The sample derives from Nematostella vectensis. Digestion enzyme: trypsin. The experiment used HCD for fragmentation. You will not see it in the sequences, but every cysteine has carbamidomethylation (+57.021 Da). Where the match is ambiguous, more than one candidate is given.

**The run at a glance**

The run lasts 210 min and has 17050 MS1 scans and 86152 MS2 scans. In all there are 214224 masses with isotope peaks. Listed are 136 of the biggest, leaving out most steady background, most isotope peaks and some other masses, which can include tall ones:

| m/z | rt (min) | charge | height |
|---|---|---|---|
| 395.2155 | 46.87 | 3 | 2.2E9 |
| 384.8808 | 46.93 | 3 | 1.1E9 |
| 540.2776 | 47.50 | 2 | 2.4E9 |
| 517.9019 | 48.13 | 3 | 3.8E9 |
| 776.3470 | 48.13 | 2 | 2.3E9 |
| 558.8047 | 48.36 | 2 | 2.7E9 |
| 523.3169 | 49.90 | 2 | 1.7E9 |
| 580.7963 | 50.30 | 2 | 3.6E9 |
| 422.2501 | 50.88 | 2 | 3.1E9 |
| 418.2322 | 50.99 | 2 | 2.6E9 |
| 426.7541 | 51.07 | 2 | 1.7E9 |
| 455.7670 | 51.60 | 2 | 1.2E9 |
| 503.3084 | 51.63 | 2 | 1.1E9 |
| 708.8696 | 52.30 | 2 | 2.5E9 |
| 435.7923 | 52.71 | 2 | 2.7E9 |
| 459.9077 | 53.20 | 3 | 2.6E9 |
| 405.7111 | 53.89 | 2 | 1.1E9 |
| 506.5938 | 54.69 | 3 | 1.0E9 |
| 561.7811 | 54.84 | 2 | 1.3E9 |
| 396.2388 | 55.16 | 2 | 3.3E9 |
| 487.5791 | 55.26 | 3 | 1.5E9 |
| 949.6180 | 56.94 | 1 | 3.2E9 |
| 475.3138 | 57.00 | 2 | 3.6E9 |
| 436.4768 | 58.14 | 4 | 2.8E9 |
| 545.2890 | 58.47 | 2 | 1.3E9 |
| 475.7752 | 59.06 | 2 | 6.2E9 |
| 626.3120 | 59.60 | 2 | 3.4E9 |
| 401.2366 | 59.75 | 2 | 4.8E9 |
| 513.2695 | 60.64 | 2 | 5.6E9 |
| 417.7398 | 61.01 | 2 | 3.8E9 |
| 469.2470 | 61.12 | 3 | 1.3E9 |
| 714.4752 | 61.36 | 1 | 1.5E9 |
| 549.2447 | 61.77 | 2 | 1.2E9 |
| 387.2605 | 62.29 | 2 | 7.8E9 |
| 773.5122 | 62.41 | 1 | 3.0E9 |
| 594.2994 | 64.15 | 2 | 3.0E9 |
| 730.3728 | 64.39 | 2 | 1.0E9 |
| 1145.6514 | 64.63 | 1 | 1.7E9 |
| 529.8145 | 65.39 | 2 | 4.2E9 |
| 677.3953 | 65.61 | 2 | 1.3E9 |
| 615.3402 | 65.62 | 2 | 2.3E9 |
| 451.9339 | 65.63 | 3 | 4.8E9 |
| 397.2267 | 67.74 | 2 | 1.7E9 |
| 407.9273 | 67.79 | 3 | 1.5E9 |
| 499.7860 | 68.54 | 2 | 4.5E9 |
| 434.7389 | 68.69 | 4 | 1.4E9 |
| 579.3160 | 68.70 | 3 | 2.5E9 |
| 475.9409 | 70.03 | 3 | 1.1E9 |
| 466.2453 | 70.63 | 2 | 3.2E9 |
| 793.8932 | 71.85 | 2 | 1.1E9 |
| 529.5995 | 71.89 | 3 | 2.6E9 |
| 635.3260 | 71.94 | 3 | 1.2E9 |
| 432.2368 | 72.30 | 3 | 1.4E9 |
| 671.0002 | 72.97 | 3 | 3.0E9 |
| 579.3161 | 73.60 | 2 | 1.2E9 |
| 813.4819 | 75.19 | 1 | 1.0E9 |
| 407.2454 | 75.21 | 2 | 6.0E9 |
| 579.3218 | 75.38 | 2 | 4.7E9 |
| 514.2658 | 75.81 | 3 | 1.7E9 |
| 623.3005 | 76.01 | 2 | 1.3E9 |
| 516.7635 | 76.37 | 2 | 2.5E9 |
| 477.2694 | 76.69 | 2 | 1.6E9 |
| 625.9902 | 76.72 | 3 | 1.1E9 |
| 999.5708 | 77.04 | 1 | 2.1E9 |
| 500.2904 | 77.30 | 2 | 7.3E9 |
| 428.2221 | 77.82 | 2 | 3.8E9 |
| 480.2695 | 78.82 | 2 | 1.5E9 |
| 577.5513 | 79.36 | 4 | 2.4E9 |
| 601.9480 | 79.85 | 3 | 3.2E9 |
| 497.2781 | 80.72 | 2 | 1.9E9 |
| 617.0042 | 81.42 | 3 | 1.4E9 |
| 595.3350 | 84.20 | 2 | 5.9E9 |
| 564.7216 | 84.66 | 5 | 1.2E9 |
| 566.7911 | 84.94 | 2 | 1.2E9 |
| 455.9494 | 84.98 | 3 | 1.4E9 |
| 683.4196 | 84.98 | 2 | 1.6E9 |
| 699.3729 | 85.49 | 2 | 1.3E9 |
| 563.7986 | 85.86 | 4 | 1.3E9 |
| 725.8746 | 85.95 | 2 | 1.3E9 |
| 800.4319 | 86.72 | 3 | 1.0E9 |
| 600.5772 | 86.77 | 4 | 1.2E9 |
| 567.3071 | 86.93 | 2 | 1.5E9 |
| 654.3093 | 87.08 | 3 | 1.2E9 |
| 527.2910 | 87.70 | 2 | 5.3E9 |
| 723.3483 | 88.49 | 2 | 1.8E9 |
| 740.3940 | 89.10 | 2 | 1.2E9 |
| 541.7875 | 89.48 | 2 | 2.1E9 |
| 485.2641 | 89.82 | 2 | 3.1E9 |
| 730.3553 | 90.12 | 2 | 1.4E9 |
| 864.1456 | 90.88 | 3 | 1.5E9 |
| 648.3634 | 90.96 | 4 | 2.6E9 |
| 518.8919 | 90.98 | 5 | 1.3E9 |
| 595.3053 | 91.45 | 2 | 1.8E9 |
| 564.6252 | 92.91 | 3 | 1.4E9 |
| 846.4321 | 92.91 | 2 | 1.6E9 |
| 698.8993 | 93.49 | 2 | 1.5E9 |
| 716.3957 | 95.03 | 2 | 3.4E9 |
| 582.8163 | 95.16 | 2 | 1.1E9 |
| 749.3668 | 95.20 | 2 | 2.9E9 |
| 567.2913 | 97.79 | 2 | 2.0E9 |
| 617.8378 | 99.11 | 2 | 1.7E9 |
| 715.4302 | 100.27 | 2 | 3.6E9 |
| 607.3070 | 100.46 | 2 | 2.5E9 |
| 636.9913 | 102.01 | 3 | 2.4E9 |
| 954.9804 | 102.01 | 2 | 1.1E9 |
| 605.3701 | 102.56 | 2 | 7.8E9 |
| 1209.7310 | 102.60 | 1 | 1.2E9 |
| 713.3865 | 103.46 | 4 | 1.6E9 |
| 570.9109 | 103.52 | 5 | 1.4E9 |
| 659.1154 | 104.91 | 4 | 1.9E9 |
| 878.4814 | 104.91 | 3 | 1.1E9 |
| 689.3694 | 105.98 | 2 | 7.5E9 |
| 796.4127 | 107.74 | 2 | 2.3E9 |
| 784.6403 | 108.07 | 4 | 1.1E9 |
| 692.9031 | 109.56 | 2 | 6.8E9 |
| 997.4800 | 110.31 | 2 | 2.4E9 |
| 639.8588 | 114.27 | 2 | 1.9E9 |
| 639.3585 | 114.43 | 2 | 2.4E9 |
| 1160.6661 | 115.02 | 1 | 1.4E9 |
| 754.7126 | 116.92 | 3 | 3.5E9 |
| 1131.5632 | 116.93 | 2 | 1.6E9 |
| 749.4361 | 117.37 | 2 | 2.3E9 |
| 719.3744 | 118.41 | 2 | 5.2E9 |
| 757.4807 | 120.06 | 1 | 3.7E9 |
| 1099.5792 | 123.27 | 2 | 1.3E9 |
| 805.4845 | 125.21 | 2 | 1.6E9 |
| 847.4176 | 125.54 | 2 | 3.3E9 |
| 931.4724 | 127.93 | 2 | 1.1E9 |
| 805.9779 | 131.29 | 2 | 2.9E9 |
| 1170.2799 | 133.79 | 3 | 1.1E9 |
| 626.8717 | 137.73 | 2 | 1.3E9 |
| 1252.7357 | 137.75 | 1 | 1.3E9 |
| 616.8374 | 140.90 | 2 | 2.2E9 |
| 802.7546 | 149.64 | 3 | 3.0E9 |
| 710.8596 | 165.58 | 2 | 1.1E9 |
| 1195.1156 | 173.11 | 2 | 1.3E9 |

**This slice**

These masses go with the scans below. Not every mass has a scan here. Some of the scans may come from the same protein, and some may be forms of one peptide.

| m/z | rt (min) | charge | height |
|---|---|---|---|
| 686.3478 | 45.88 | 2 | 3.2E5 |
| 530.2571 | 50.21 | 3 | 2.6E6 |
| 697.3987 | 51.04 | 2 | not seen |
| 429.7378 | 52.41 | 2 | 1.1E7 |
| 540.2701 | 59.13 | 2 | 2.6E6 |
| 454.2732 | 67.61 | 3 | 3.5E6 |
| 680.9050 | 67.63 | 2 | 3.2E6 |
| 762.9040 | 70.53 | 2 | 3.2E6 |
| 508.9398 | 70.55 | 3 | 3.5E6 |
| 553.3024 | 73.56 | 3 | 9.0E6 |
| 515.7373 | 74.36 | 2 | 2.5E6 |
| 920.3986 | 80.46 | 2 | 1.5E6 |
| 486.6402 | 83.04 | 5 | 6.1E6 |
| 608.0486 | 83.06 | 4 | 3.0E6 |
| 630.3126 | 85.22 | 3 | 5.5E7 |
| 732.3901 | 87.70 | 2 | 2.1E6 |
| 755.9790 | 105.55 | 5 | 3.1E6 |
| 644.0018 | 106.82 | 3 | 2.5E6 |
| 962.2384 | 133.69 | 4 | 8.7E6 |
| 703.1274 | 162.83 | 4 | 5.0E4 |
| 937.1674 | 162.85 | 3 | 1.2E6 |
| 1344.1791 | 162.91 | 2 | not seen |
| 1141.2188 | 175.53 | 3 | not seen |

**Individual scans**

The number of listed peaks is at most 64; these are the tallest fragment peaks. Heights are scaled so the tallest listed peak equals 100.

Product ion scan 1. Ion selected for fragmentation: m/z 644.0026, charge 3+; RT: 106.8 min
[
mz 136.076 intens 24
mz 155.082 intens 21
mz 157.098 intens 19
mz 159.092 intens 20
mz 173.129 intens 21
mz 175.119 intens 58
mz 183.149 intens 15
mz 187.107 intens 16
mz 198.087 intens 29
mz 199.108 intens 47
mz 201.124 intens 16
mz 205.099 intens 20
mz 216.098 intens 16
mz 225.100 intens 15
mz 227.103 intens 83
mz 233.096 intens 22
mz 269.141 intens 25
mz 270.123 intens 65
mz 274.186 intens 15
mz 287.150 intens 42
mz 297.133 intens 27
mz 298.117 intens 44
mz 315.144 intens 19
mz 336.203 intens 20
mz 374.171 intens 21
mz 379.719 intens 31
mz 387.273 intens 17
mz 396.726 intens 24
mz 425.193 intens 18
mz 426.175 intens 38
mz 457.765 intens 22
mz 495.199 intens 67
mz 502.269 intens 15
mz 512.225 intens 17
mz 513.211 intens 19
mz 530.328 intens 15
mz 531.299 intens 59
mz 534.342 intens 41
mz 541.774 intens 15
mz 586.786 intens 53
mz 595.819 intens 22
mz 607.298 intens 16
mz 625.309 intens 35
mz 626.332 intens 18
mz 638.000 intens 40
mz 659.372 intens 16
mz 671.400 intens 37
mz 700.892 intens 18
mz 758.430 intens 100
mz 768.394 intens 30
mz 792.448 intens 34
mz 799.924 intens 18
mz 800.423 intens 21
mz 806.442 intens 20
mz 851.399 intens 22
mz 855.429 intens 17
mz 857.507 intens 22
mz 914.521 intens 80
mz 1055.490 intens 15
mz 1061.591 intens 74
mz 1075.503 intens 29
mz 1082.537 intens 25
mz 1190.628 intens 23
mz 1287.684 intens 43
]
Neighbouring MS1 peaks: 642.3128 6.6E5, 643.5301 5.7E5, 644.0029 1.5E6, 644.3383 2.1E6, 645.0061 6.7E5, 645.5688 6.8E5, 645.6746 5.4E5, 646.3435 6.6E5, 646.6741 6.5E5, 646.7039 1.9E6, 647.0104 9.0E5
Peak identities: 175.119 = y(1); 274.186 = y(2); 387.273 = y(3); 534.342 = y(4); 671.400 = y(5); 336.203 = y(5)²⁺; 758.430 = y(6); 379.719 = y(6)²⁺; 857.507 = y(7); 914.521 = y(8); 457.765 = y(8)²⁺; 1061.591 = y(9); 531.299 = y(9)²⁺; 1190.628 = y(10); 595.819 = y(10)²⁺; 1287.684 = y(11); 700.892 = y(12)²⁺; 315.144 = b(2); 799.924 = y(14)-NH3²⁺; 297.133 = b(2)-H2O; 298.117 = b(2)-NH3; 425.193 = b(3)-H2O; 426.175 = b(3)-NH3; 512.225 = b(4)-H2O; 513.211 = b(4)-NH3; 625.309 = b(5)-H2O; 851.399 = b(7)-H2O; 1055.490 = b(9)-H2O; 287.150 = a(2); 638.000 = prec-H2O³⁺; 157.098 = internal-GV; 173.129 = internal-SL-CO; 187.107 = internal-VS; 198.087 = internal-QS-H2O; 199.108 = internal-PE-CO; 201.124 = internal-SL; 205.099 = internal-FG; 216.098 = internal-QS; 225.100 = internal-SH; 227.103 = internal-PE; 374.171 = internal-PEF; 159.092 = imm. W; 800.423 = y(14)-NH3²⁺ iso1
Best candidate: QWQSLPEFGVSHFIVR
Confidence: confident
Source protein: FERM domain-containing protein (NEMVEDRAFT_v1g212713, A7SIB3)

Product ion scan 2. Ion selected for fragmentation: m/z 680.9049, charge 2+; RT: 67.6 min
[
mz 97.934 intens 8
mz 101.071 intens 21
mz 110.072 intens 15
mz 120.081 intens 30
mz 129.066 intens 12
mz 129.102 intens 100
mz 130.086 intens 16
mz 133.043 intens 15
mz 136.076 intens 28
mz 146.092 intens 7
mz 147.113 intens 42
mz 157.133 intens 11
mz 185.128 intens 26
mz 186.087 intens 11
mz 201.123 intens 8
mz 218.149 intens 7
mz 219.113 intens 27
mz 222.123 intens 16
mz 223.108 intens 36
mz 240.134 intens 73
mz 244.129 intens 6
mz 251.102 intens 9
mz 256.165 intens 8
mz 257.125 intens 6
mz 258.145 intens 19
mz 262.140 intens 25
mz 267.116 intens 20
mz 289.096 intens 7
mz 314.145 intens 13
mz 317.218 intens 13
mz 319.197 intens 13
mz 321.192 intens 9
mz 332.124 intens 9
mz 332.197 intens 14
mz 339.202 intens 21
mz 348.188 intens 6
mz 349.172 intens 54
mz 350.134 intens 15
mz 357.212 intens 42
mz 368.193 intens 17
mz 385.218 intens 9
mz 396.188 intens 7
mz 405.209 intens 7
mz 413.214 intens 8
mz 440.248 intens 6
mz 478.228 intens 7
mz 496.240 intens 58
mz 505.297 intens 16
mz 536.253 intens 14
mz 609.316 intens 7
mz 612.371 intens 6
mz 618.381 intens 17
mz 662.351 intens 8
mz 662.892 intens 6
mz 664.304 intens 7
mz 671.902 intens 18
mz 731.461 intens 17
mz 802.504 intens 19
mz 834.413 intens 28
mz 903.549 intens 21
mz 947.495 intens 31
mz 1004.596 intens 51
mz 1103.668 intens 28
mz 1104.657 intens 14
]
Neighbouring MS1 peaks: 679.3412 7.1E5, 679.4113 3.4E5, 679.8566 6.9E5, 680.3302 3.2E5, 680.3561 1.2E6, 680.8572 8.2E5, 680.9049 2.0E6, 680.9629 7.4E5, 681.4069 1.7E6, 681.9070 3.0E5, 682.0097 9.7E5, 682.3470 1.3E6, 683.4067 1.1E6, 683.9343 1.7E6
Peak identities: 147.113 = y(1); 218.149 = y(2); 319.197 = y(3); 505.297 = y(5); 618.381 = y(6); 731.461 = y(7); 802.504 = y(8); 903.549 = y(9); 1004.596 = y(10); 1103.668 = y(11); 258.145 = b(2); 357.212 = b(3); 129.102 = y(1)-H2O; 130.086 = y(1)-NH3; 201.123 = y(2)-NH3; 240.134 = b(2)-H2O; 339.202 = b(3)-H2O; 440.248 = b(4)-H2O; 671.902 = prec-H2O²⁺
Best candidate: EKVTTAILSVTAK
Confidence: confident
Source protein: 26S proteasome non-ATPase regulatory subunit 1 (NEMVEDRAFT_v1g193603, A7SUA4)
Probably co-isolated: AGQGVIGLQMGSNK, 2+, precursor 680.36. Ions: 129.066 = b(2); 257.125 = b(3); 314.145 = b(4); 348.188 = y(3); 405.209 = y(4); 413.214 = b(5); 536.253 = y(5); 664.304 = y(6); 834.413 = y(8); 947.495 = y(9)

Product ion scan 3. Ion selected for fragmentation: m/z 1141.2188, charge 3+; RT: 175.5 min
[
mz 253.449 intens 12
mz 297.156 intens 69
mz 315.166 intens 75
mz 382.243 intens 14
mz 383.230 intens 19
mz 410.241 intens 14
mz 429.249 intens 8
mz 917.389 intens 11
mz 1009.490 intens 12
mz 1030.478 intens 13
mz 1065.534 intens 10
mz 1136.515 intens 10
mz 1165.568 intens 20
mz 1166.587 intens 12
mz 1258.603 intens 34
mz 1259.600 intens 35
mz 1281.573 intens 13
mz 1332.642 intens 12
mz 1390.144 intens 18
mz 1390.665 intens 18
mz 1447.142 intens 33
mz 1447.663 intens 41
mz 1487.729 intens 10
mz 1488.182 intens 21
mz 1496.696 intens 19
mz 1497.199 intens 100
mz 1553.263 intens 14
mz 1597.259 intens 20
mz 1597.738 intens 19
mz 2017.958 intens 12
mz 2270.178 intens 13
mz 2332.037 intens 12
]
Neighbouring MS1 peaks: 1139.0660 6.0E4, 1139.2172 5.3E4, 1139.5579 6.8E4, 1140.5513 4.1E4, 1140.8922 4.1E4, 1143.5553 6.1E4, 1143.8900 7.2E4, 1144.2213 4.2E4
Peak identities: 917.389 = y(7); 1030.478 = y(8); 1258.603 = y(10); 1065.534 = y(18)²⁺; 1165.568 = y(20)²⁺; 1447.142 = y(24)²⁺; 1496.696 = y(25)²⁺; 1553.263 = y(26)²⁺; 315.166 = b(3); 1597.738 = y(13)-NH3; 1488.182 = y(25)-NH3²⁺; 297.156 = b(3)-H2O; 410.241 = b(4)-H2O; 1259.600 = y(10) iso1; 1497.199 = y(25)²⁺ iso1
Best candidate: LNSIVDDFWAEISESVDKIEVLYEDESFK picked at isotope +2
Confidence: fairly confident
Source protein: 26S proteasome non-ATPase regulatory subunit 1 (NEMVEDRAFT_v1g193603, A7SUA4)

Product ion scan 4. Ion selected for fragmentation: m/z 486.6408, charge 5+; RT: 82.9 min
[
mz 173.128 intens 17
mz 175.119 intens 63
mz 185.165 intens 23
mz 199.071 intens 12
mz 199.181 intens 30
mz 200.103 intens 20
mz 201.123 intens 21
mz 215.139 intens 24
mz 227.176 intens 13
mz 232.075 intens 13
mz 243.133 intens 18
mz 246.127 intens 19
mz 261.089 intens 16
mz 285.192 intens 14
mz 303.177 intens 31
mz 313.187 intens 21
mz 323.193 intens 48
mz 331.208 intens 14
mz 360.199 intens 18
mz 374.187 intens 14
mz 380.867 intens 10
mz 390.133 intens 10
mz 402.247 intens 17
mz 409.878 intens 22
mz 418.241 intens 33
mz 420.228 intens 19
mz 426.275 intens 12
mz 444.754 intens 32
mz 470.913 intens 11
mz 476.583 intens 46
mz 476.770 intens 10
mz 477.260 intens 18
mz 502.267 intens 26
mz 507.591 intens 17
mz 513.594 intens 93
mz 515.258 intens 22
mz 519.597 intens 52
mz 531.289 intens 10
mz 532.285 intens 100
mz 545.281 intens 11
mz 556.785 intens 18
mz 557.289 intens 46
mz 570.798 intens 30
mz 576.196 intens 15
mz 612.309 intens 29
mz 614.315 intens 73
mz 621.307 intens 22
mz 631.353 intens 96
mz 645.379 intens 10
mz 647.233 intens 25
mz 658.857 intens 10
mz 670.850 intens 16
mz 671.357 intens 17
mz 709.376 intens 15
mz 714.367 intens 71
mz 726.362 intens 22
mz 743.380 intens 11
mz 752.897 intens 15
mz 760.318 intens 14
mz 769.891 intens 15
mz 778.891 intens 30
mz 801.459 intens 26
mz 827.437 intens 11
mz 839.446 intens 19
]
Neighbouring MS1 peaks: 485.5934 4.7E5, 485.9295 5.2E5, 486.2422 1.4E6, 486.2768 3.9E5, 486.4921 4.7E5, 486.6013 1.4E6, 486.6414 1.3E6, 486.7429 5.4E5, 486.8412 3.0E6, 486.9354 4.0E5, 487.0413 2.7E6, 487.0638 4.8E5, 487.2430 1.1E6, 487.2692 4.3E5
Peak identities: 175.119 = y(1); 645.379 = y(5); 323.193 = y(5)²⁺; 444.754 = y(7)²⁺; 502.267 = y(8)²⁺; 570.798 = y(9)²⁺; 380.867 = y(9)³⁺; 614.315 = y(10)²⁺; 409.878 = y(10)³⁺; 670.850 = y(11)²⁺; 714.367 = y(12)²⁺; 476.583 = y(12)³⁺; 778.891 = y(13)²⁺; 519.597 = y(13)³⁺; 557.289 = y(14)³⁺; 261.089 = b(2); 390.133 = b(3); 576.196 = b(5); 647.233 = b(6); 760.318 = b(7); 743.380 = y(6)-NH3; 769.891 = y(13)-H2O²⁺; 173.128 = internal-SL-CO; 199.181 = internal-LI-CO; 201.123 = internal-SL; 215.139 = internal-IE-CO; 227.176 = internal-LI; 243.133 = internal-IE; 671.357 = y(11)²⁺ iso1
Best candidate: MEEADALIESLSHDKDSNLRR
Confidence: confident
Source protein: 26S proteasome non-ATPase regulatory subunit 1 (NEMVEDRAFT_v1g193603, A7SUA4)

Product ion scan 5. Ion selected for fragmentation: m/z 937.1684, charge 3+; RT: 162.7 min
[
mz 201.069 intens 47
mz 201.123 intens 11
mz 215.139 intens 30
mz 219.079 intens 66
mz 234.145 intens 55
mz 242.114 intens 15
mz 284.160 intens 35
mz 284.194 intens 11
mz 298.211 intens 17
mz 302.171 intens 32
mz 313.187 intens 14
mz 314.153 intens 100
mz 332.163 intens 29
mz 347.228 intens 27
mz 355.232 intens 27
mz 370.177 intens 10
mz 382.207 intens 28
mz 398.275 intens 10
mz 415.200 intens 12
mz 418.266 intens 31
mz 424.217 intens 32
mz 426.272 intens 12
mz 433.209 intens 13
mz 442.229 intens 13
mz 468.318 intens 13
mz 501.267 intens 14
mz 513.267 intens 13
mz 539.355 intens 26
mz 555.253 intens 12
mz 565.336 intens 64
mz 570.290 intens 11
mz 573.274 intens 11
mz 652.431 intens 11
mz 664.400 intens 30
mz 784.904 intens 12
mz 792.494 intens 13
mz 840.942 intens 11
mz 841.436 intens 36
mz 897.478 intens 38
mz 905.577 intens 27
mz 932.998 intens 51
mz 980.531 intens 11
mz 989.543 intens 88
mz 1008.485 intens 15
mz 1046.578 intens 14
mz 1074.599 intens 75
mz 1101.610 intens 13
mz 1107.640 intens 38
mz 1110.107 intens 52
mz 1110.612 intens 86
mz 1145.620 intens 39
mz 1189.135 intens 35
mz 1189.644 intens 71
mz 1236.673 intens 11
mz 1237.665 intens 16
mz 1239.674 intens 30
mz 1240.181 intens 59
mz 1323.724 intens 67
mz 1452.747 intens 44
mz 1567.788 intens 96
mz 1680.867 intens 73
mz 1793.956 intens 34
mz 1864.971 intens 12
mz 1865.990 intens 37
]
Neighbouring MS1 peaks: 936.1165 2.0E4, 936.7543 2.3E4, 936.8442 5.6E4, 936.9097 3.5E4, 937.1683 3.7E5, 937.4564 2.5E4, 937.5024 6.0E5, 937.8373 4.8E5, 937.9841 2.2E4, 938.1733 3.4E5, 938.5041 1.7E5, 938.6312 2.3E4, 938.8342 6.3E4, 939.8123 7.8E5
Peak identities: 234.145 = y(2); 347.228 = y(3); 418.266 = y(4); 565.336 = y(5); 664.400 = y(6); 792.494 = y(7); 905.577 = y(8); 1107.640 = y(10); 1236.673 = y(11); 1323.724 = y(12); 1452.747 = y(13); 1567.788 = y(14); 1680.867 = y(15); 840.942 = y(15)²⁺; 1793.956 = y(16); 897.478 = y(16)²⁺; 1864.971 = y(17); 932.998 = y(17)²⁺; 989.543 = y(18)²⁺; 1074.599 = y(20)²⁺; 1110.107 = y(21)²⁺; 1145.620 = y(22)²⁺; 1189.135 = y(23)²⁺; 1239.674 = y(24)²⁺; 219.079 = b(2); 332.163 = b(3); 433.209 = b(4); 201.123 = y(4)-NH3²⁺; 980.531 = y(18)-H2O²⁺; 1101.610 = y(21)-NH3²⁺; 201.069 = b(2)-H2O; 314.153 = b(3)-H2O; 415.200 = b(4)-H2O; 573.274 = b(6)-H2O; 215.139 = internal-LT; 284.160 = internal-SLT-H2O; 284.194 = internal-GIL; 298.211 = internal-ILA; 302.171 = internal-SLT; 313.187 = internal-AAGI; 355.232 = internal-AGIL; 1110.612 = y(21)²⁺ iso1; 1189.644 = y(23)²⁺ iso1; 1240.181 = y(24)²⁺ iso1
Best candidate: MSLTSAAGILALLDESESDLKVFALSK
Confidence: confident
Source protein: 26S proteasome non-ATPase regulatory subunit 1 (NEMVEDRAFT_v1g193603, A7SUA4)

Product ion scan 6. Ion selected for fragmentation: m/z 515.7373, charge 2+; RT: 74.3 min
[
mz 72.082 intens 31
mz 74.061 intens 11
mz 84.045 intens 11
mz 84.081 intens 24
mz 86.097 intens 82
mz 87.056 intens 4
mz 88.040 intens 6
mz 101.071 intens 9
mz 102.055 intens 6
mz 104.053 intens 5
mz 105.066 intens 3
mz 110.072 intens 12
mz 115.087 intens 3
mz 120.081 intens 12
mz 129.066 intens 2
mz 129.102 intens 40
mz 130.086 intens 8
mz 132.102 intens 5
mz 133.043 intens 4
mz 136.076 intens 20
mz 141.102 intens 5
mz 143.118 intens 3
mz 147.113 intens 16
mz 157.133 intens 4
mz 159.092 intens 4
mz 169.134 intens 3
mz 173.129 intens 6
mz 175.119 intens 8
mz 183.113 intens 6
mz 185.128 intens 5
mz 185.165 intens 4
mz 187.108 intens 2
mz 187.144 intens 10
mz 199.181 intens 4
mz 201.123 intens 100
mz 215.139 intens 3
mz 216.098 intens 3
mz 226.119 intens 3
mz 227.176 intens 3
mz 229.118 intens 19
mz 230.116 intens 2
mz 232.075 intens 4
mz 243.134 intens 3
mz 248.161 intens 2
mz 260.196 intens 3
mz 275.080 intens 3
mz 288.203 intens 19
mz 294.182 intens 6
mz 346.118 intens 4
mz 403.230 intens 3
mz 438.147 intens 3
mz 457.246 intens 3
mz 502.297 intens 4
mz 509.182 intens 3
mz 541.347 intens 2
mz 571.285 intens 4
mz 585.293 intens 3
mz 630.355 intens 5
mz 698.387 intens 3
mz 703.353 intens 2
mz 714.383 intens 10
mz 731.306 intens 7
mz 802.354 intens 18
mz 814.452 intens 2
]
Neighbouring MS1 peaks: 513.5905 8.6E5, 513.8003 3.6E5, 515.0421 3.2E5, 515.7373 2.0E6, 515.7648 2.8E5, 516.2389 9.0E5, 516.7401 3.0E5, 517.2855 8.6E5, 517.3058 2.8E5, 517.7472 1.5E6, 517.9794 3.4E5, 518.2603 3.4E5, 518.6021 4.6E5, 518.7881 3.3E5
Peak identities: 147.113 = y(1); 294.182 = y(2); 457.246 = y(3); 571.285 = y(4); 802.354 = y(6); 229.118 = b(2); 129.102 = y(1)-H2O; 130.086 = y(1)-NH3; 88.040 = a(1); 201.123 = a(2); 157.133 = internal-LA-CO; 185.128 = internal-LA; 232.075 = internal-AC; 275.080 = internal-CN; 346.118 = internal-ACN; 438.147 = internal-CNY; 509.182 = internal-ACNY; 84.081 = imm. K-NH3; 86.097 = imm. L/I; 87.056 = imm. N; 120.081 = imm. F; 133.043 = imm. C(cam); 136.076 = imm. Y
Best candidate: DLACNYFK
Confidence: confident
Source protein: Dipeptidyl-peptidase IV (NEMVEDRAFT_v1g197301, A7RHS0)

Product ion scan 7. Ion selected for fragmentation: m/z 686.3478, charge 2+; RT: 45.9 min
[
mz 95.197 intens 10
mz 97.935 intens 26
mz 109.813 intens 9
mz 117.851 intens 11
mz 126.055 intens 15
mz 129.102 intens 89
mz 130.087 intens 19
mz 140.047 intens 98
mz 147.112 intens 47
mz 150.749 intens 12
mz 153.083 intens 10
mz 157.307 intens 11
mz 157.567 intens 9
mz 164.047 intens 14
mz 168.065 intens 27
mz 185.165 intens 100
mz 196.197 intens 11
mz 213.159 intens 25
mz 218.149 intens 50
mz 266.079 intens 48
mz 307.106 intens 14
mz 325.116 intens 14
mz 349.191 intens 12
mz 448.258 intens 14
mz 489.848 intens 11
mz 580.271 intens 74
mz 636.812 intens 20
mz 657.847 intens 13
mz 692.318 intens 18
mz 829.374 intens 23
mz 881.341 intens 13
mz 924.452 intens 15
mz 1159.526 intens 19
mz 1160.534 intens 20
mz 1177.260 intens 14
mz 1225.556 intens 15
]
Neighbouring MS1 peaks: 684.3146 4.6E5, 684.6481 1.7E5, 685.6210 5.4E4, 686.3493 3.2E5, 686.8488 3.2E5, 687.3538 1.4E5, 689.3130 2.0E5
Peak identities: 147.112 = y(1); 218.149 = y(2); 349.191 = y(3); 448.258 = y(4); 692.318 = y(6); 829.374 = y(7); 1159.526 = y(10); 580.271 = y(10)²⁺; 636.812 = y(11)²⁺; 213.159 = b(2); 924.452 = b(8); 129.102 = y(1)-H2O; 130.087 = y(1)-NH3; 185.165 = a(2); 1160.534 = y(10) iso1
Best candidate: VISDKHEDVMAK
Confidence: confident
Source protein: 26S proteasome non-ATPase regulatory subunit 1 (NEMVEDRAFT_v1g193603, A7SUA4)

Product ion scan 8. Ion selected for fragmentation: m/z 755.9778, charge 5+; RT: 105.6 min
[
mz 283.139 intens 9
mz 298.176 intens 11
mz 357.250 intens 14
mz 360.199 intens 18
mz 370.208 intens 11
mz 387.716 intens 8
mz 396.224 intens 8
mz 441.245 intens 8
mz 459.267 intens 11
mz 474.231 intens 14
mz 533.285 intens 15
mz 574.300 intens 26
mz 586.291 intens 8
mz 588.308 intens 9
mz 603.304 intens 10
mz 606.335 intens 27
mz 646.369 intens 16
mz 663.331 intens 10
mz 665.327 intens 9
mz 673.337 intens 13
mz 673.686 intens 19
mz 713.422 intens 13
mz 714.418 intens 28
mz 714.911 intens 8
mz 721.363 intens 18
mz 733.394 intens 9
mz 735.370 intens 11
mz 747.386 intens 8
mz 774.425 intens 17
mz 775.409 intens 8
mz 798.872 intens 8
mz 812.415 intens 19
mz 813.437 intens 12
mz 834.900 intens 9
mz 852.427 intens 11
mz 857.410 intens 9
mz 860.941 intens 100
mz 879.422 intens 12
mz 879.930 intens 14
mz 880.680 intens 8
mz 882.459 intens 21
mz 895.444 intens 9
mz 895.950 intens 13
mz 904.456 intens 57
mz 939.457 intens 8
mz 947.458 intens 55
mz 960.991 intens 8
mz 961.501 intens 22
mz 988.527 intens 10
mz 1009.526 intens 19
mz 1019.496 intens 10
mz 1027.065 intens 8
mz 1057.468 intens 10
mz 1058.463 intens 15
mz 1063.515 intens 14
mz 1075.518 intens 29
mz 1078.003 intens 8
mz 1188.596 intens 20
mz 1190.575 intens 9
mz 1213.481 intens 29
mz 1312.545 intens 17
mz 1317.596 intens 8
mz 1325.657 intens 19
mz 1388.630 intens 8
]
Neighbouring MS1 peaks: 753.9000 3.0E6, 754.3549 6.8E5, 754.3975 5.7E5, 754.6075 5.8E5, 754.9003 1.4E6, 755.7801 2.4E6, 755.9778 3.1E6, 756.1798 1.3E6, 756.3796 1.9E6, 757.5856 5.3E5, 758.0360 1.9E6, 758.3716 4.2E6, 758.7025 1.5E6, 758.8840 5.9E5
Peak identities: 360.199 = y(3); 459.267 = y(4); 606.335 = y(5); 721.363 = y(6); 947.458 = y(8); 474.231 = y(8)²⁺; 1075.518 = y(9); 1188.596 = y(10); 1325.657 = y(11); 663.331 = y(11)²⁺; 812.415 = y(14)²⁺; 860.941 = y(15)²⁺; 574.300 = y(15)³⁺; 904.456 = y(16)²⁺; 603.304 = y(16)³⁺; 960.991 = y(17)²⁺; 1009.526 = y(18)²⁺; 370.208 = b(4); 441.245 = b(5); 588.308 = b(6); 879.422 = b(17)²⁺; 586.291 = y(10)-NH3²⁺; 852.427 = y(15)-NH3²⁺; 895.444 = y(16)-H2O²⁺; 895.950 = y(16)-NH3²⁺; 1019.496 = b(20)-NH3²⁺; 283.139 = internal-PGQ; 298.176 = internal-PLS; 396.224 = internal-PGQI; 533.285 = internal-PGQIH; 646.369 = internal-PGQIHI; 879.930 = b(17)²⁺ iso1; 961.501 = y(17)²⁺ iso1
Best candidate: AGIQAFLSMQHDKGDGTPLSPGQIHIQPEDFVGQR picked at isotope +1
Confidence: fairly confident
Source protein: FERM domain-containing protein (NEMVEDRAFT_v1g212713, A7SIB3)

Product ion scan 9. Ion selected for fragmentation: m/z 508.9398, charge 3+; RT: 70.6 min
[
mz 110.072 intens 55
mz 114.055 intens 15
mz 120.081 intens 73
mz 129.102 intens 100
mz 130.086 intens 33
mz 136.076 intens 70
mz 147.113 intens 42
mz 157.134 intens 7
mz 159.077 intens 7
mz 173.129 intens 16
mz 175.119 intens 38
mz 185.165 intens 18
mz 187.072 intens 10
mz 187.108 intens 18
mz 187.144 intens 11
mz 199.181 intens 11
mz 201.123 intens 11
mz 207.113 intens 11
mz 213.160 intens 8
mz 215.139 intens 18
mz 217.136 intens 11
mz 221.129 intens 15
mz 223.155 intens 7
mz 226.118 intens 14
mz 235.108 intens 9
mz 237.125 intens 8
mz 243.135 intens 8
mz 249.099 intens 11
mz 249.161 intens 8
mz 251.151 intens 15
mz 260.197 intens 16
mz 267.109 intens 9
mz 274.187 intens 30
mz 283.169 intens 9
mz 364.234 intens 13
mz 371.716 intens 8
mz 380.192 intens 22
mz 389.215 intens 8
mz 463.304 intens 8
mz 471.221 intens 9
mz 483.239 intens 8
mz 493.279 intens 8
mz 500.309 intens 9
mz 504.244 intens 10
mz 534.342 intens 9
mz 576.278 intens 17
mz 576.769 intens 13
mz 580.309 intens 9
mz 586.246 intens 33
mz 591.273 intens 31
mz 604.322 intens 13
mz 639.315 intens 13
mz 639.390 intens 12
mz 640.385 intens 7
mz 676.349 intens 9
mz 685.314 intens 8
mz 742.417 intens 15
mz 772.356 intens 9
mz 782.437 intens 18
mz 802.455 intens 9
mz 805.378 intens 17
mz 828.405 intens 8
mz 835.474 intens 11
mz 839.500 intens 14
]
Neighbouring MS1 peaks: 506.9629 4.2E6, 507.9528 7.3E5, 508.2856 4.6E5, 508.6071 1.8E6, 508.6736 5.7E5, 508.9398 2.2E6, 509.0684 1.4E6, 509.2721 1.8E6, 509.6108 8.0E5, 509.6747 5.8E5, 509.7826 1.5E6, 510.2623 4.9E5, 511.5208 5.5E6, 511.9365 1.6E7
Peak identities: 175.119 = y(1); 274.187 = y(2); 389.215 = y(3); 504.244 = y(4); 591.273 = y(5); 805.378 = y(7); 364.234 = b(3); 463.304 = b(4); 534.342 = b(5); 835.474 = b(8); 199.181 = a(2); 110.072 = imm. H
Best candidate: LLHVAVSDVSDDVR
Confidence: confident
Source protein: 26S proteasome non-ATPase regulatory subunit 1 (NEMVEDRAFT_v1g193603, A7SUA4)

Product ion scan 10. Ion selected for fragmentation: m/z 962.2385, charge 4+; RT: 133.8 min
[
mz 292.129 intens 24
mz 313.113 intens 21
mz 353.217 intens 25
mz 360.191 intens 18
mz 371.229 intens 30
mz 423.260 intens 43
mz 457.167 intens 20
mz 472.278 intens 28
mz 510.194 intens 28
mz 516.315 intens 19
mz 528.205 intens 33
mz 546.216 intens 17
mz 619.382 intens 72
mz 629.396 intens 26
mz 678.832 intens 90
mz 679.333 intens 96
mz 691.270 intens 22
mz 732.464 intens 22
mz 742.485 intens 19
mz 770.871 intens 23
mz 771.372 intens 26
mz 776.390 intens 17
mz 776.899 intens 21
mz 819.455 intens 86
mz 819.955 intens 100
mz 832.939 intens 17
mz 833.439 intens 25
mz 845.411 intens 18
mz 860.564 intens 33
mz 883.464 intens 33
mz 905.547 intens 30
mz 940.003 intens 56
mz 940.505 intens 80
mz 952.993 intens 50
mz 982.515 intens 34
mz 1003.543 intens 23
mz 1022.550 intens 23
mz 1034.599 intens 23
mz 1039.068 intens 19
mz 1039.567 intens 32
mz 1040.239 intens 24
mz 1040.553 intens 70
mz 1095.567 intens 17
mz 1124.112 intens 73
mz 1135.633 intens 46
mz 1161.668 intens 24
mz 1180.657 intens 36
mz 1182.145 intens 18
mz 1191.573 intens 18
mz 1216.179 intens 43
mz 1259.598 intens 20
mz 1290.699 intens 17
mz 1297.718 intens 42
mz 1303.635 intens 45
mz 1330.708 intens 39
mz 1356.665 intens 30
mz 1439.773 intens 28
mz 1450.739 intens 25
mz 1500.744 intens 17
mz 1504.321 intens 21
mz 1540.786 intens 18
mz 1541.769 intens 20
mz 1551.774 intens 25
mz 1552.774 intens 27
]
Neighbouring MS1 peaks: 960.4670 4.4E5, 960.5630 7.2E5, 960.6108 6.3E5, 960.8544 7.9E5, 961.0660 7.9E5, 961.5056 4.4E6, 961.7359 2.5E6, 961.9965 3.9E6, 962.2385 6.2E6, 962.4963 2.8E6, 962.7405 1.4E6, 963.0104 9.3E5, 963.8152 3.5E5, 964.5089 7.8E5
Peak identities: 516.315 = y(4); 629.396 = y(5); 742.485 = y(6); 905.547 = y(7); 1034.599 = y(8); 1135.633 = y(9); 982.515 = y(17)²⁺; 1039.068 = y(18)²⁺; 1124.112 = y(20)²⁺; 1180.657 = y(21)²⁺; 1216.179 = y(22)²⁺; 1297.718 = y(23)²⁺; 1439.773 = y(27)²⁺; 1504.321 = y(28)²⁺; 546.216 = b(7); 371.229 = y(3)-NH3; 313.113 = b(4)-H2O; 457.167 = b(6)-H2O; 528.205 = b(7)-H2O; 691.270 = b(8)-H2O; 1039.567 = y(18)²⁺ iso1
Best candidate: DGTGGSAYQEGGGLYALGLIHVNHGGNITEYLLQQLK picked at isotope +2
Confidence: fairly confident
Source protein: 26S proteasome non-ATPase regulatory subunit 1 (NEMVEDRAFT_v1g193603, A7SUA4)

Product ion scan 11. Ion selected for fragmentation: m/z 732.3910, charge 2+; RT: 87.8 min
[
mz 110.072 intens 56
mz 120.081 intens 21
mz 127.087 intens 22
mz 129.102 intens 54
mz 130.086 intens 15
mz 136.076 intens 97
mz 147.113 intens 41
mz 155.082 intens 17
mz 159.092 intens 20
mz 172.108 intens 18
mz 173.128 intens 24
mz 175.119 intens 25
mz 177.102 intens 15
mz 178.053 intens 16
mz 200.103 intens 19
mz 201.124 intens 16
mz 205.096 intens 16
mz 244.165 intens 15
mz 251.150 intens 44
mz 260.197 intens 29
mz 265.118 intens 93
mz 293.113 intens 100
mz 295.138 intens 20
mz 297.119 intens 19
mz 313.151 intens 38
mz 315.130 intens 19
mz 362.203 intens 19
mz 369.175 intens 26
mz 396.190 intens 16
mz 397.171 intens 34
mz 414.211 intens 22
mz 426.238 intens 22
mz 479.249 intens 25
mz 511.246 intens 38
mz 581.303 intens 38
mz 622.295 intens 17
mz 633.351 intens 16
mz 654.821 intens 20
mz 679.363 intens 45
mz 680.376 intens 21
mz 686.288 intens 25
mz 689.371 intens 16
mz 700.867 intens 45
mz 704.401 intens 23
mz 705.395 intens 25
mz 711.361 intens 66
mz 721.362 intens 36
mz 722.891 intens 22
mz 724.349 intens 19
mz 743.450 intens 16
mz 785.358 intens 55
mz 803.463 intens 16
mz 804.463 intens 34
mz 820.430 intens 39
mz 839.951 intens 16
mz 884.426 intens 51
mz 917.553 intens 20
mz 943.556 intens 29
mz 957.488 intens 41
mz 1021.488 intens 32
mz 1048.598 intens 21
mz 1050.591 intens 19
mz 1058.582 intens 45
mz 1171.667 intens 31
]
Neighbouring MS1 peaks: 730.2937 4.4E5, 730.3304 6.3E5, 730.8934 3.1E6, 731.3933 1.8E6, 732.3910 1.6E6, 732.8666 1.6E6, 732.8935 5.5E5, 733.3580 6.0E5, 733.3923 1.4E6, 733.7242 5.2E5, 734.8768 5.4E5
Peak identities: 147.113 = y(1); 260.197 = y(2); 943.556 = y(8); 1058.582 = y(9); 1171.667 = y(10); 293.113 = b(2); 129.102 = y(1)-H2O; 130.086 = y(1)-NH3; 265.118 = a(2); 136.076 = imm. Y
Best candidate: YEIDSLQQQVLK
Confidence: confident
Source protein: Bardet-Biedl syndrome 7 protein homolog (NEMVEDRAFT_v1g103100, A7S3C1)

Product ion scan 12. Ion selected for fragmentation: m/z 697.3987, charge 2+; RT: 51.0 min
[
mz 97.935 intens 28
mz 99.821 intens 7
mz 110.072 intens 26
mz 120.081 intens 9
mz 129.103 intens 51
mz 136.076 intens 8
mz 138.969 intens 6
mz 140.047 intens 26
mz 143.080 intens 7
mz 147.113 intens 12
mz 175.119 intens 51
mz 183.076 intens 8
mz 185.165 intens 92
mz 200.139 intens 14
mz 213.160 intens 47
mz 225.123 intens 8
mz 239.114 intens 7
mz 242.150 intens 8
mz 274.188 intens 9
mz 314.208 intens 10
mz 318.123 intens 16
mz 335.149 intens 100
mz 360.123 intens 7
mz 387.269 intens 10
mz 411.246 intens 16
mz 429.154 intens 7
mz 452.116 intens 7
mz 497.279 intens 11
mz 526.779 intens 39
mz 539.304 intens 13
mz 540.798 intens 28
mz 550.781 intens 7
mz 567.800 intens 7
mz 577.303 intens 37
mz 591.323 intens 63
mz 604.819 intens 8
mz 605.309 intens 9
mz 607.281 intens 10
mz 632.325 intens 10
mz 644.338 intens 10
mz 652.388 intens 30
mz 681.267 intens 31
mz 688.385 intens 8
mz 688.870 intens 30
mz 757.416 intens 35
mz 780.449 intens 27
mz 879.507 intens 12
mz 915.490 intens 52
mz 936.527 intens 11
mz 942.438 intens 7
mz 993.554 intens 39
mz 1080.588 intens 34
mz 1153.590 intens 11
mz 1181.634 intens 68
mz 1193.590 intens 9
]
Peak identities: 175.119 = y(1); 274.188 = y(2); 411.246 = y(3); 539.304 = y(4); 652.388 = y(5); 780.449 = y(6); 879.507 = y(7); 936.527 = y(8); 993.554 = y(9); 497.279 = y(9)²⁺; 1080.588 = y(10); 540.798 = y(10)²⁺; 1181.634 = y(11); 591.323 = y(11)²⁺; 213.160 = b(2); 314.208 = b(3); 185.165 = a(2); 688.385 = prec-H2O²⁺; 242.150 = internal-QI; 110.072 = imm. H
Best candidate: IVTSGGVQIQHVR
Confidence: confident
Source protein: Dipeptidyl-peptidase IV (NEMVEDRAFT_v1g197301, A7RHS0)

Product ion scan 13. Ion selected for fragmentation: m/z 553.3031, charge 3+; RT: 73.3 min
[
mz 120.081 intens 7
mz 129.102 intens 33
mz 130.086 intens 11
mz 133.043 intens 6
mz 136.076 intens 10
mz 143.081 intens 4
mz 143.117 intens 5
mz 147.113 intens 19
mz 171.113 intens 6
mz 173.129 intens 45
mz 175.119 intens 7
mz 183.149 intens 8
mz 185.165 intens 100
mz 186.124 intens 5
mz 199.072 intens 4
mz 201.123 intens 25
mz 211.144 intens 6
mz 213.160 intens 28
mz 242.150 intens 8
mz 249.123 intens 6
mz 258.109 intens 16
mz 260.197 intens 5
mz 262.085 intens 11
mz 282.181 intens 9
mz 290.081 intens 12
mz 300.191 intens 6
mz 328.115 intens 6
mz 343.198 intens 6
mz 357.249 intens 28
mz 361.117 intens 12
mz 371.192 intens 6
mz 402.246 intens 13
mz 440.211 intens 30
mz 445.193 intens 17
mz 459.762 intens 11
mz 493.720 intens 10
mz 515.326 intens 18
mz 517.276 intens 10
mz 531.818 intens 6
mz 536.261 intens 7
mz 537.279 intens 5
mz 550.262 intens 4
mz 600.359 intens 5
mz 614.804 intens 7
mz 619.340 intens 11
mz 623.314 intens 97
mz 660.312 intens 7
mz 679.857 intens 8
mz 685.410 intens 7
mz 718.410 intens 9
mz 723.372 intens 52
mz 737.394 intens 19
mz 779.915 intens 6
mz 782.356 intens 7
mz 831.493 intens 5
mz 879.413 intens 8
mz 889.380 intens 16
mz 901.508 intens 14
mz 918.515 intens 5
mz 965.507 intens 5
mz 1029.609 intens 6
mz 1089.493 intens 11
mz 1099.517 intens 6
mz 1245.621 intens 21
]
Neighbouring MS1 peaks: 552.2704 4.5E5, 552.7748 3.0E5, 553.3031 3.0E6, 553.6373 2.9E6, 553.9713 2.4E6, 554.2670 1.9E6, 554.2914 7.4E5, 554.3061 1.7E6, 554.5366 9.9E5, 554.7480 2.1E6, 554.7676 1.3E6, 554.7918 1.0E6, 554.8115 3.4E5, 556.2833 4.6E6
Peak identities: 147.113 = y(1); 260.197 = y(2); 357.249 = y(3); 918.515 = y(7); 459.762 = y(7)²⁺; 517.276 = y(8)²⁺; 1245.621 = y(10); 623.314 = y(10)²⁺; 679.857 = y(11)²⁺; 723.372 = y(12)²⁺; 779.915 = y(13)²⁺; 213.160 = b(2); 300.191 = b(3); 129.102 = y(1)-H2O; 130.086 = y(1)-NH3; 614.804 = y(10)-NH3²⁺; 282.181 = b(3)-H2O; 185.165 = a(2); 173.129 = internal-IS-CO; 183.149 = internal-LP-CO; 201.123 = internal-IS; 211.144 = internal-LP; 328.115 = internal-PDD; 136.076 = imm. Y
Best candidate: VISLPDDNRYQPLK
Confidence: confident
Source protein: 26S proteasome non-ATPase regulatory subunit 1 (NEMVEDRAFT_v1g193603, A7SUA4)

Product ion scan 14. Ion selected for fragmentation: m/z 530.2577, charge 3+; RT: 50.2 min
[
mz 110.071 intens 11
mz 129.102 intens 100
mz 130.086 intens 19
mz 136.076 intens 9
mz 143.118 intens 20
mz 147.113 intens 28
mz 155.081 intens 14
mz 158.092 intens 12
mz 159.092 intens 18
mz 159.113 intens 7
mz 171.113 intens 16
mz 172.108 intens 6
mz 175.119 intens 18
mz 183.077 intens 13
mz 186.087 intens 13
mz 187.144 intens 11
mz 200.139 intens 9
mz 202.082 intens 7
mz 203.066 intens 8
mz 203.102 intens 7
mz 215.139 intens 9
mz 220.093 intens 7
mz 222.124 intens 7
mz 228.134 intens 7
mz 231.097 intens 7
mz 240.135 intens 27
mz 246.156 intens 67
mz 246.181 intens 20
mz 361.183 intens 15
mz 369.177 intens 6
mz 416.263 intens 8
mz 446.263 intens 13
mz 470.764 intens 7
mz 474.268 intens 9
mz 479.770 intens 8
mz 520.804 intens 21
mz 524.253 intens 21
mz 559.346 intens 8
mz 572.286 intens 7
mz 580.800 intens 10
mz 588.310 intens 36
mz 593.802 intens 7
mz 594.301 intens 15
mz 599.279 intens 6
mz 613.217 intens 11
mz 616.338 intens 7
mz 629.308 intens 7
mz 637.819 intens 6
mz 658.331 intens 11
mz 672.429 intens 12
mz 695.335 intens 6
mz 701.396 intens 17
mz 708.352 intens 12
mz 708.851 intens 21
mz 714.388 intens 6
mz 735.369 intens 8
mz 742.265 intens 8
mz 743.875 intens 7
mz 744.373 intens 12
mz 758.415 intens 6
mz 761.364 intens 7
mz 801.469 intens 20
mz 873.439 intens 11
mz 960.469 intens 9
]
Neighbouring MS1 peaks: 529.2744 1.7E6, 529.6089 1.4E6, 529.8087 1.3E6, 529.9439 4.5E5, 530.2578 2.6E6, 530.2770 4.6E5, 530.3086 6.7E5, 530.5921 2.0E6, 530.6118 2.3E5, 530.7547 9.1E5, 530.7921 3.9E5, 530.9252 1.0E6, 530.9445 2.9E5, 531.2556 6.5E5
Peak identities: 175.119 = y(1); 246.156 = y(2); 361.183 = y(3); 474.268 = y(4); 588.310 = y(5); 701.396 = y(6); 479.770 = y(8)²⁺; 580.800 = y(10)²⁺; 637.819 = y(11)²⁺; 695.335 = y(12)²⁺; 158.092 = y(1)-NH3; 470.764 = y(8)-H2O²⁺; 572.286 = y(10)-NH3²⁺; 629.308 = y(11)-NH3²⁺; 183.077 = b(2)-NH3; 613.217 = b(6)-H2O; 742.265 = b(7)-H2O; 172.108 = a(2); 524.253 = prec-H2O³⁺
Best candidate: QADNSDEKINIDAR
Confidence: confident
Source protein: 26S proteasome non-ATPase regulatory subunit 1 (NEMVEDRAFT_v1g193603, A7SUA4)

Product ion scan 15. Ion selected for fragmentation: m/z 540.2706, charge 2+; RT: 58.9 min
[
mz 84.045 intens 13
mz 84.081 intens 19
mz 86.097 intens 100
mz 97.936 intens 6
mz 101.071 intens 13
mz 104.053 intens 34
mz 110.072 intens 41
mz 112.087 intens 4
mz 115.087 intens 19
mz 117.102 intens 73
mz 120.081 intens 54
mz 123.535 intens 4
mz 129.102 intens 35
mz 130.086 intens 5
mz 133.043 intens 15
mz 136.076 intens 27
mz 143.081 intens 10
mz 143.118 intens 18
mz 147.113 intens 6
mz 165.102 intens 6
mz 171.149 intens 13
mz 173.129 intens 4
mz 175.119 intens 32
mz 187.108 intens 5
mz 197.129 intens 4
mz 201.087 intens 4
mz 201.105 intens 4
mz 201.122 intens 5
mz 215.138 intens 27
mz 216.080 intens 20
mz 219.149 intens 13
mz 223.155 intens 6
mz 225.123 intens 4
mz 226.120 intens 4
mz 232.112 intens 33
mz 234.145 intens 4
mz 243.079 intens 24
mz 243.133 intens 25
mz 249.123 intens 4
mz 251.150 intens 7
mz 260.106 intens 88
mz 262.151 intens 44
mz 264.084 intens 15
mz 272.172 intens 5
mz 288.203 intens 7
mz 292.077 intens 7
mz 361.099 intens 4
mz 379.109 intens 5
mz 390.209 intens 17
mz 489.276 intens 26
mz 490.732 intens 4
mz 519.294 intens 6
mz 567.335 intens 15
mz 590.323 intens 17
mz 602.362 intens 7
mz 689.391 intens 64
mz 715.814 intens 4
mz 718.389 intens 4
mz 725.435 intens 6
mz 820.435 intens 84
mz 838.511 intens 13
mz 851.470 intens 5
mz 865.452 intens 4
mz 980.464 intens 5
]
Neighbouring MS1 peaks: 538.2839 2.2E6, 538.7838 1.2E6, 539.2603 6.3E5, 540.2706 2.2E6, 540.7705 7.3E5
Peak identities: 175.119 = y(1); 262.151 = y(2); 390.209 = y(3); 489.276 = y(4); 602.362 = y(5); 689.391 = y(6); 820.435 = y(7); 980.464 = y(8); 490.732 = y(8)²⁺; 260.106 = b(2); 232.112 = a(2); 173.129 = internal-SL-CO; 201.122 = internal-SL; 264.084 = internal-CM-CO; 292.077 = internal-CM; 361.099 = internal-CMS-H2O; 379.109 = internal-CMS; 84.045 = imm. Q-NH3; 86.097 = imm. L/I; 101.071 = imm. Q; 104.053 = imm. M; 112.087 = imm. R-NH3; 133.043 = imm. C(cam)
Best candidate: VCMSLVQSR
Confidence: confident
Source protein: 26S proteasome non-ATPase regulatory subunit 1 (NEMVEDRAFT_v1g193603, A7SUA4)

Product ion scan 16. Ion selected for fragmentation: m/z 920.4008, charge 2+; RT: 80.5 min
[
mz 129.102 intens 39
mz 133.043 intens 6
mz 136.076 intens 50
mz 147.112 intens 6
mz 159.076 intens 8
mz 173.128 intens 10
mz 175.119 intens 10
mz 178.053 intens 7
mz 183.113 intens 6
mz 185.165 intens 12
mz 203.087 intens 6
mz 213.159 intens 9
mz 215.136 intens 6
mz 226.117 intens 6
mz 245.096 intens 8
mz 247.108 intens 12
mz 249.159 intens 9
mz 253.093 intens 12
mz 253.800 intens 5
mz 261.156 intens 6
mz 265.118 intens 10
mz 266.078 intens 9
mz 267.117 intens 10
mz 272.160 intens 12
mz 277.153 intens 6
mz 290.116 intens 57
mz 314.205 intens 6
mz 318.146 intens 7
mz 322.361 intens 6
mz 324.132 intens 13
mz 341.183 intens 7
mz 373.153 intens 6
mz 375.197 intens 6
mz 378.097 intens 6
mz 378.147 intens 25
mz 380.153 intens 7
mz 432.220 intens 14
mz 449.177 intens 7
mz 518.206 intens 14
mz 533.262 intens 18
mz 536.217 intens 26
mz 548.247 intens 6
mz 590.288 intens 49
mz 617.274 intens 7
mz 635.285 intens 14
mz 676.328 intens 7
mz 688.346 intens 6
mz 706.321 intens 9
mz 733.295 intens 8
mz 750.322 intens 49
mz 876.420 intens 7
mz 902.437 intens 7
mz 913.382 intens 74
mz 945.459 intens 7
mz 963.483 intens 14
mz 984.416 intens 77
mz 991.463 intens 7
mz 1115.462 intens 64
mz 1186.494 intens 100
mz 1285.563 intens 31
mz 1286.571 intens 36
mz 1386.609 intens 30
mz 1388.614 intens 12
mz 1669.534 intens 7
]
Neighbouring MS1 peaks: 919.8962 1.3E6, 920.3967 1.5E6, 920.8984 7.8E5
Peak identities: 147.112 = y(1); 261.156 = y(2); 375.197 = y(3); 432.220 = y(4); 533.262 = y(5); 590.288 = y(6); 750.322 = y(7); 913.382 = y(8); 984.416 = y(9); 1115.462 = y(10); 1186.494 = y(11); 1285.563 = y(12); 1386.609 = y(13); 159.076 = b(2); 290.116 = b(3); 129.102 = y(1)-H2O; 733.295 = y(7)-NH3; 536.217 = b(5)-H2O; 635.285 = b(6)-H2O; 706.321 = b(7)-H2O; 203.087 = internal-AM; 247.108 = internal-YT-H2O; 265.118 = internal-YT; 272.160 = internal-TVA; 133.043 = imm. C(cam); 136.076 = imm. Y; 1286.571 = y(12) iso1
Best candidate: SAMYTVAMAYCGTGNNK picked at isotope +1
Confidence: confident
Source protein: 26S proteasome non-ATPase regulatory subunit 1 (NEMVEDRAFT_v1g193603, A7SUA4)

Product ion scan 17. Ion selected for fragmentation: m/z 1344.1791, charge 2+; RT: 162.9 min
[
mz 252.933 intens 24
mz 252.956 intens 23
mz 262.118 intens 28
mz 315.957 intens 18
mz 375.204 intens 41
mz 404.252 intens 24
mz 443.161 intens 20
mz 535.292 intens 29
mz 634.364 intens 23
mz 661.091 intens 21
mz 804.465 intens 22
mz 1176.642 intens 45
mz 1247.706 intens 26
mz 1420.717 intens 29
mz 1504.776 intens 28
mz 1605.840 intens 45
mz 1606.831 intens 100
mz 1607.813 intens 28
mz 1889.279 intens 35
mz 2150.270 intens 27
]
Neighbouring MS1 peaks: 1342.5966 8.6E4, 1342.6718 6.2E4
Peak identities: 404.252 = y(4); 535.292 = y(5); 634.364 = y(6); 804.465 = y(8); 1176.642 = y(12); 1247.706 = y(13); 1504.776 = y(16); 1605.840 = y(17); 262.118 = b(2); 375.204 = b(3); 1606.831 = y(17) iso1
Best candidate: FNLYQDDAITGEAAGLAMGLVMLGSK picked at isotope +2
Confidence: fairly confident
Source protein: 26S proteasome non-ATPase regulatory subunit 1 (NEMVEDRAFT_v1g193603, A7SUA4)

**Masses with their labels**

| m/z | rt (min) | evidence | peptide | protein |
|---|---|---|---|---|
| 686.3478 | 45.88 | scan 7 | VISDKHEDVMAK | 26S proteasome non-ATPase regulatory subunit 1 (A7SUA4) |
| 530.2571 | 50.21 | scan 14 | QADNSDEKINIDAR | 26S proteasome non-ATPase regulatory subunit 1 (A7SUA4) |
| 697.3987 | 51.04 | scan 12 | IVTSGGVQIQHVR | Dipeptidyl-peptidase IV (A7RHS0) |
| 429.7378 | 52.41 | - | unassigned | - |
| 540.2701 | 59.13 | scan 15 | VCMSLVQSR | 26S proteasome non-ATPase regulatory subunit 1 (A7SUA4) |
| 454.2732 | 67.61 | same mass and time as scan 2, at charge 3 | EKVTTAILSVTAK | 26S proteasome non-ATPase regulatory subunit 1 (A7SUA4) |
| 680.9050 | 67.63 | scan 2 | EKVTTAILSVTAK | 26S proteasome non-ATPase regulatory subunit 1 (A7SUA4) |
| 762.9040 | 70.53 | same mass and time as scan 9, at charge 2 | LLHVAVSDVSDDVR | 26S proteasome non-ATPase regulatory subunit 1 (A7SUA4) |
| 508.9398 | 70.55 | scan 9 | LLHVAVSDVSDDVR | 26S proteasome non-ATPase regulatory subunit 1 (A7SUA4) |
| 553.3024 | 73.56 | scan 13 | VISLPDDNRYQPLK | 26S proteasome non-ATPase regulatory subunit 1 (A7SUA4) |
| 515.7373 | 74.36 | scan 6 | DLACNYFK | Dipeptidyl-peptidase IV (A7RHS0) |
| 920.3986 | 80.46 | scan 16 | SAMYTVAMAYCGTGNNK picked at isotope +1 | 26S proteasome non-ATPase regulatory subunit 1 (A7SUA4) |
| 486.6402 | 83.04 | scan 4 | MEEADALIESLSHDKDSNLRR | 26S proteasome non-ATPase regulatory subunit 1 (A7SUA4) |
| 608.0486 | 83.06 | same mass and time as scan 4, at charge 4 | MEEADALIESLSHDKDSNLRR | 26S proteasome non-ATPase regulatory subunit 1 (A7SUA4) |
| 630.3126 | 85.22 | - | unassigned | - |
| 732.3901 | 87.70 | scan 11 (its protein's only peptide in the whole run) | YEIDSLQQQVLK | Bardet-Biedl syndrome 7 protein homolog (A7S3C1) (rests on one peptide) |
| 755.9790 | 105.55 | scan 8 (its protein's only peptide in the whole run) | AGIQAFLSMQHDKGDGTPLSPGQIHIQPEDFVGQR picked at isotope +1 | FERM domain-containing protein (A7SIB3) (rests on one peptide) |
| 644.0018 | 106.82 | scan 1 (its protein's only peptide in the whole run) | QWQSLPEFGVSHFIVR | FERM domain-containing protein (A7SIB3) (rests on one peptide) |
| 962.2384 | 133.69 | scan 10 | DGTGGSAYQEGGGLYALGLIHVNHGGNITEYLLQQLK picked at isotope +2 | 26S proteasome non-ATPase regulatory subunit 1 (A7SUA4) |
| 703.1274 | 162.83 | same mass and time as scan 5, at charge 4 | MSLTSAAGILALLDESESDLKVFALSK | 26S proteasome non-ATPase regulatory subunit 1 (A7SUA4) |
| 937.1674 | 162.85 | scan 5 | MSLTSAAGILALLDESESDLKVFALSK | 26S proteasome non-ATPase regulatory subunit 1 (A7SUA4) |
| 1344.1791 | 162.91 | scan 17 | FNLYQDDAITGEAAGLAMGLVMLGSK picked at isotope +2 | 26S proteasome non-ATPase regulatory subunit 1 (A7SUA4) |
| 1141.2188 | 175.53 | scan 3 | LNSIVDDFWAEISESVDKIEVLYEDESFK picked at isotope +2 | 26S proteasome non-ATPase regulatory subunit 1 (A7SUA4) |

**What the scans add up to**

- Scans 1 and 8: 2 peptides of FERM domain-containing protein (NEMVEDRAFT_v1g212713, A7SIB3). These scans cover residues 449-483 and 519-534 of its 638 residues.
- Scans 2, 3, 4, 5, 7, 9, 10, 13, 14, 15, 16 and 17: 12 peptides of 26S proteasome non-ATPase regulatory subunit 1 (NEMVEDRAFT_v1g193603, A7SUA4). These scans cover residues 3-58, 118-131, 185-193, 440-476, 509-534, 570-607, 612-625, 726-737, 836-848 and 935-948 of its 1002 residues.
- Scans 6 and 12: 2 peptides of Dipeptidyl-peptidase IV (NEMVEDRAFT_v1g197301, A7RHS0). These scans cover residues 414-426 and 721-728 of its 1229 residues.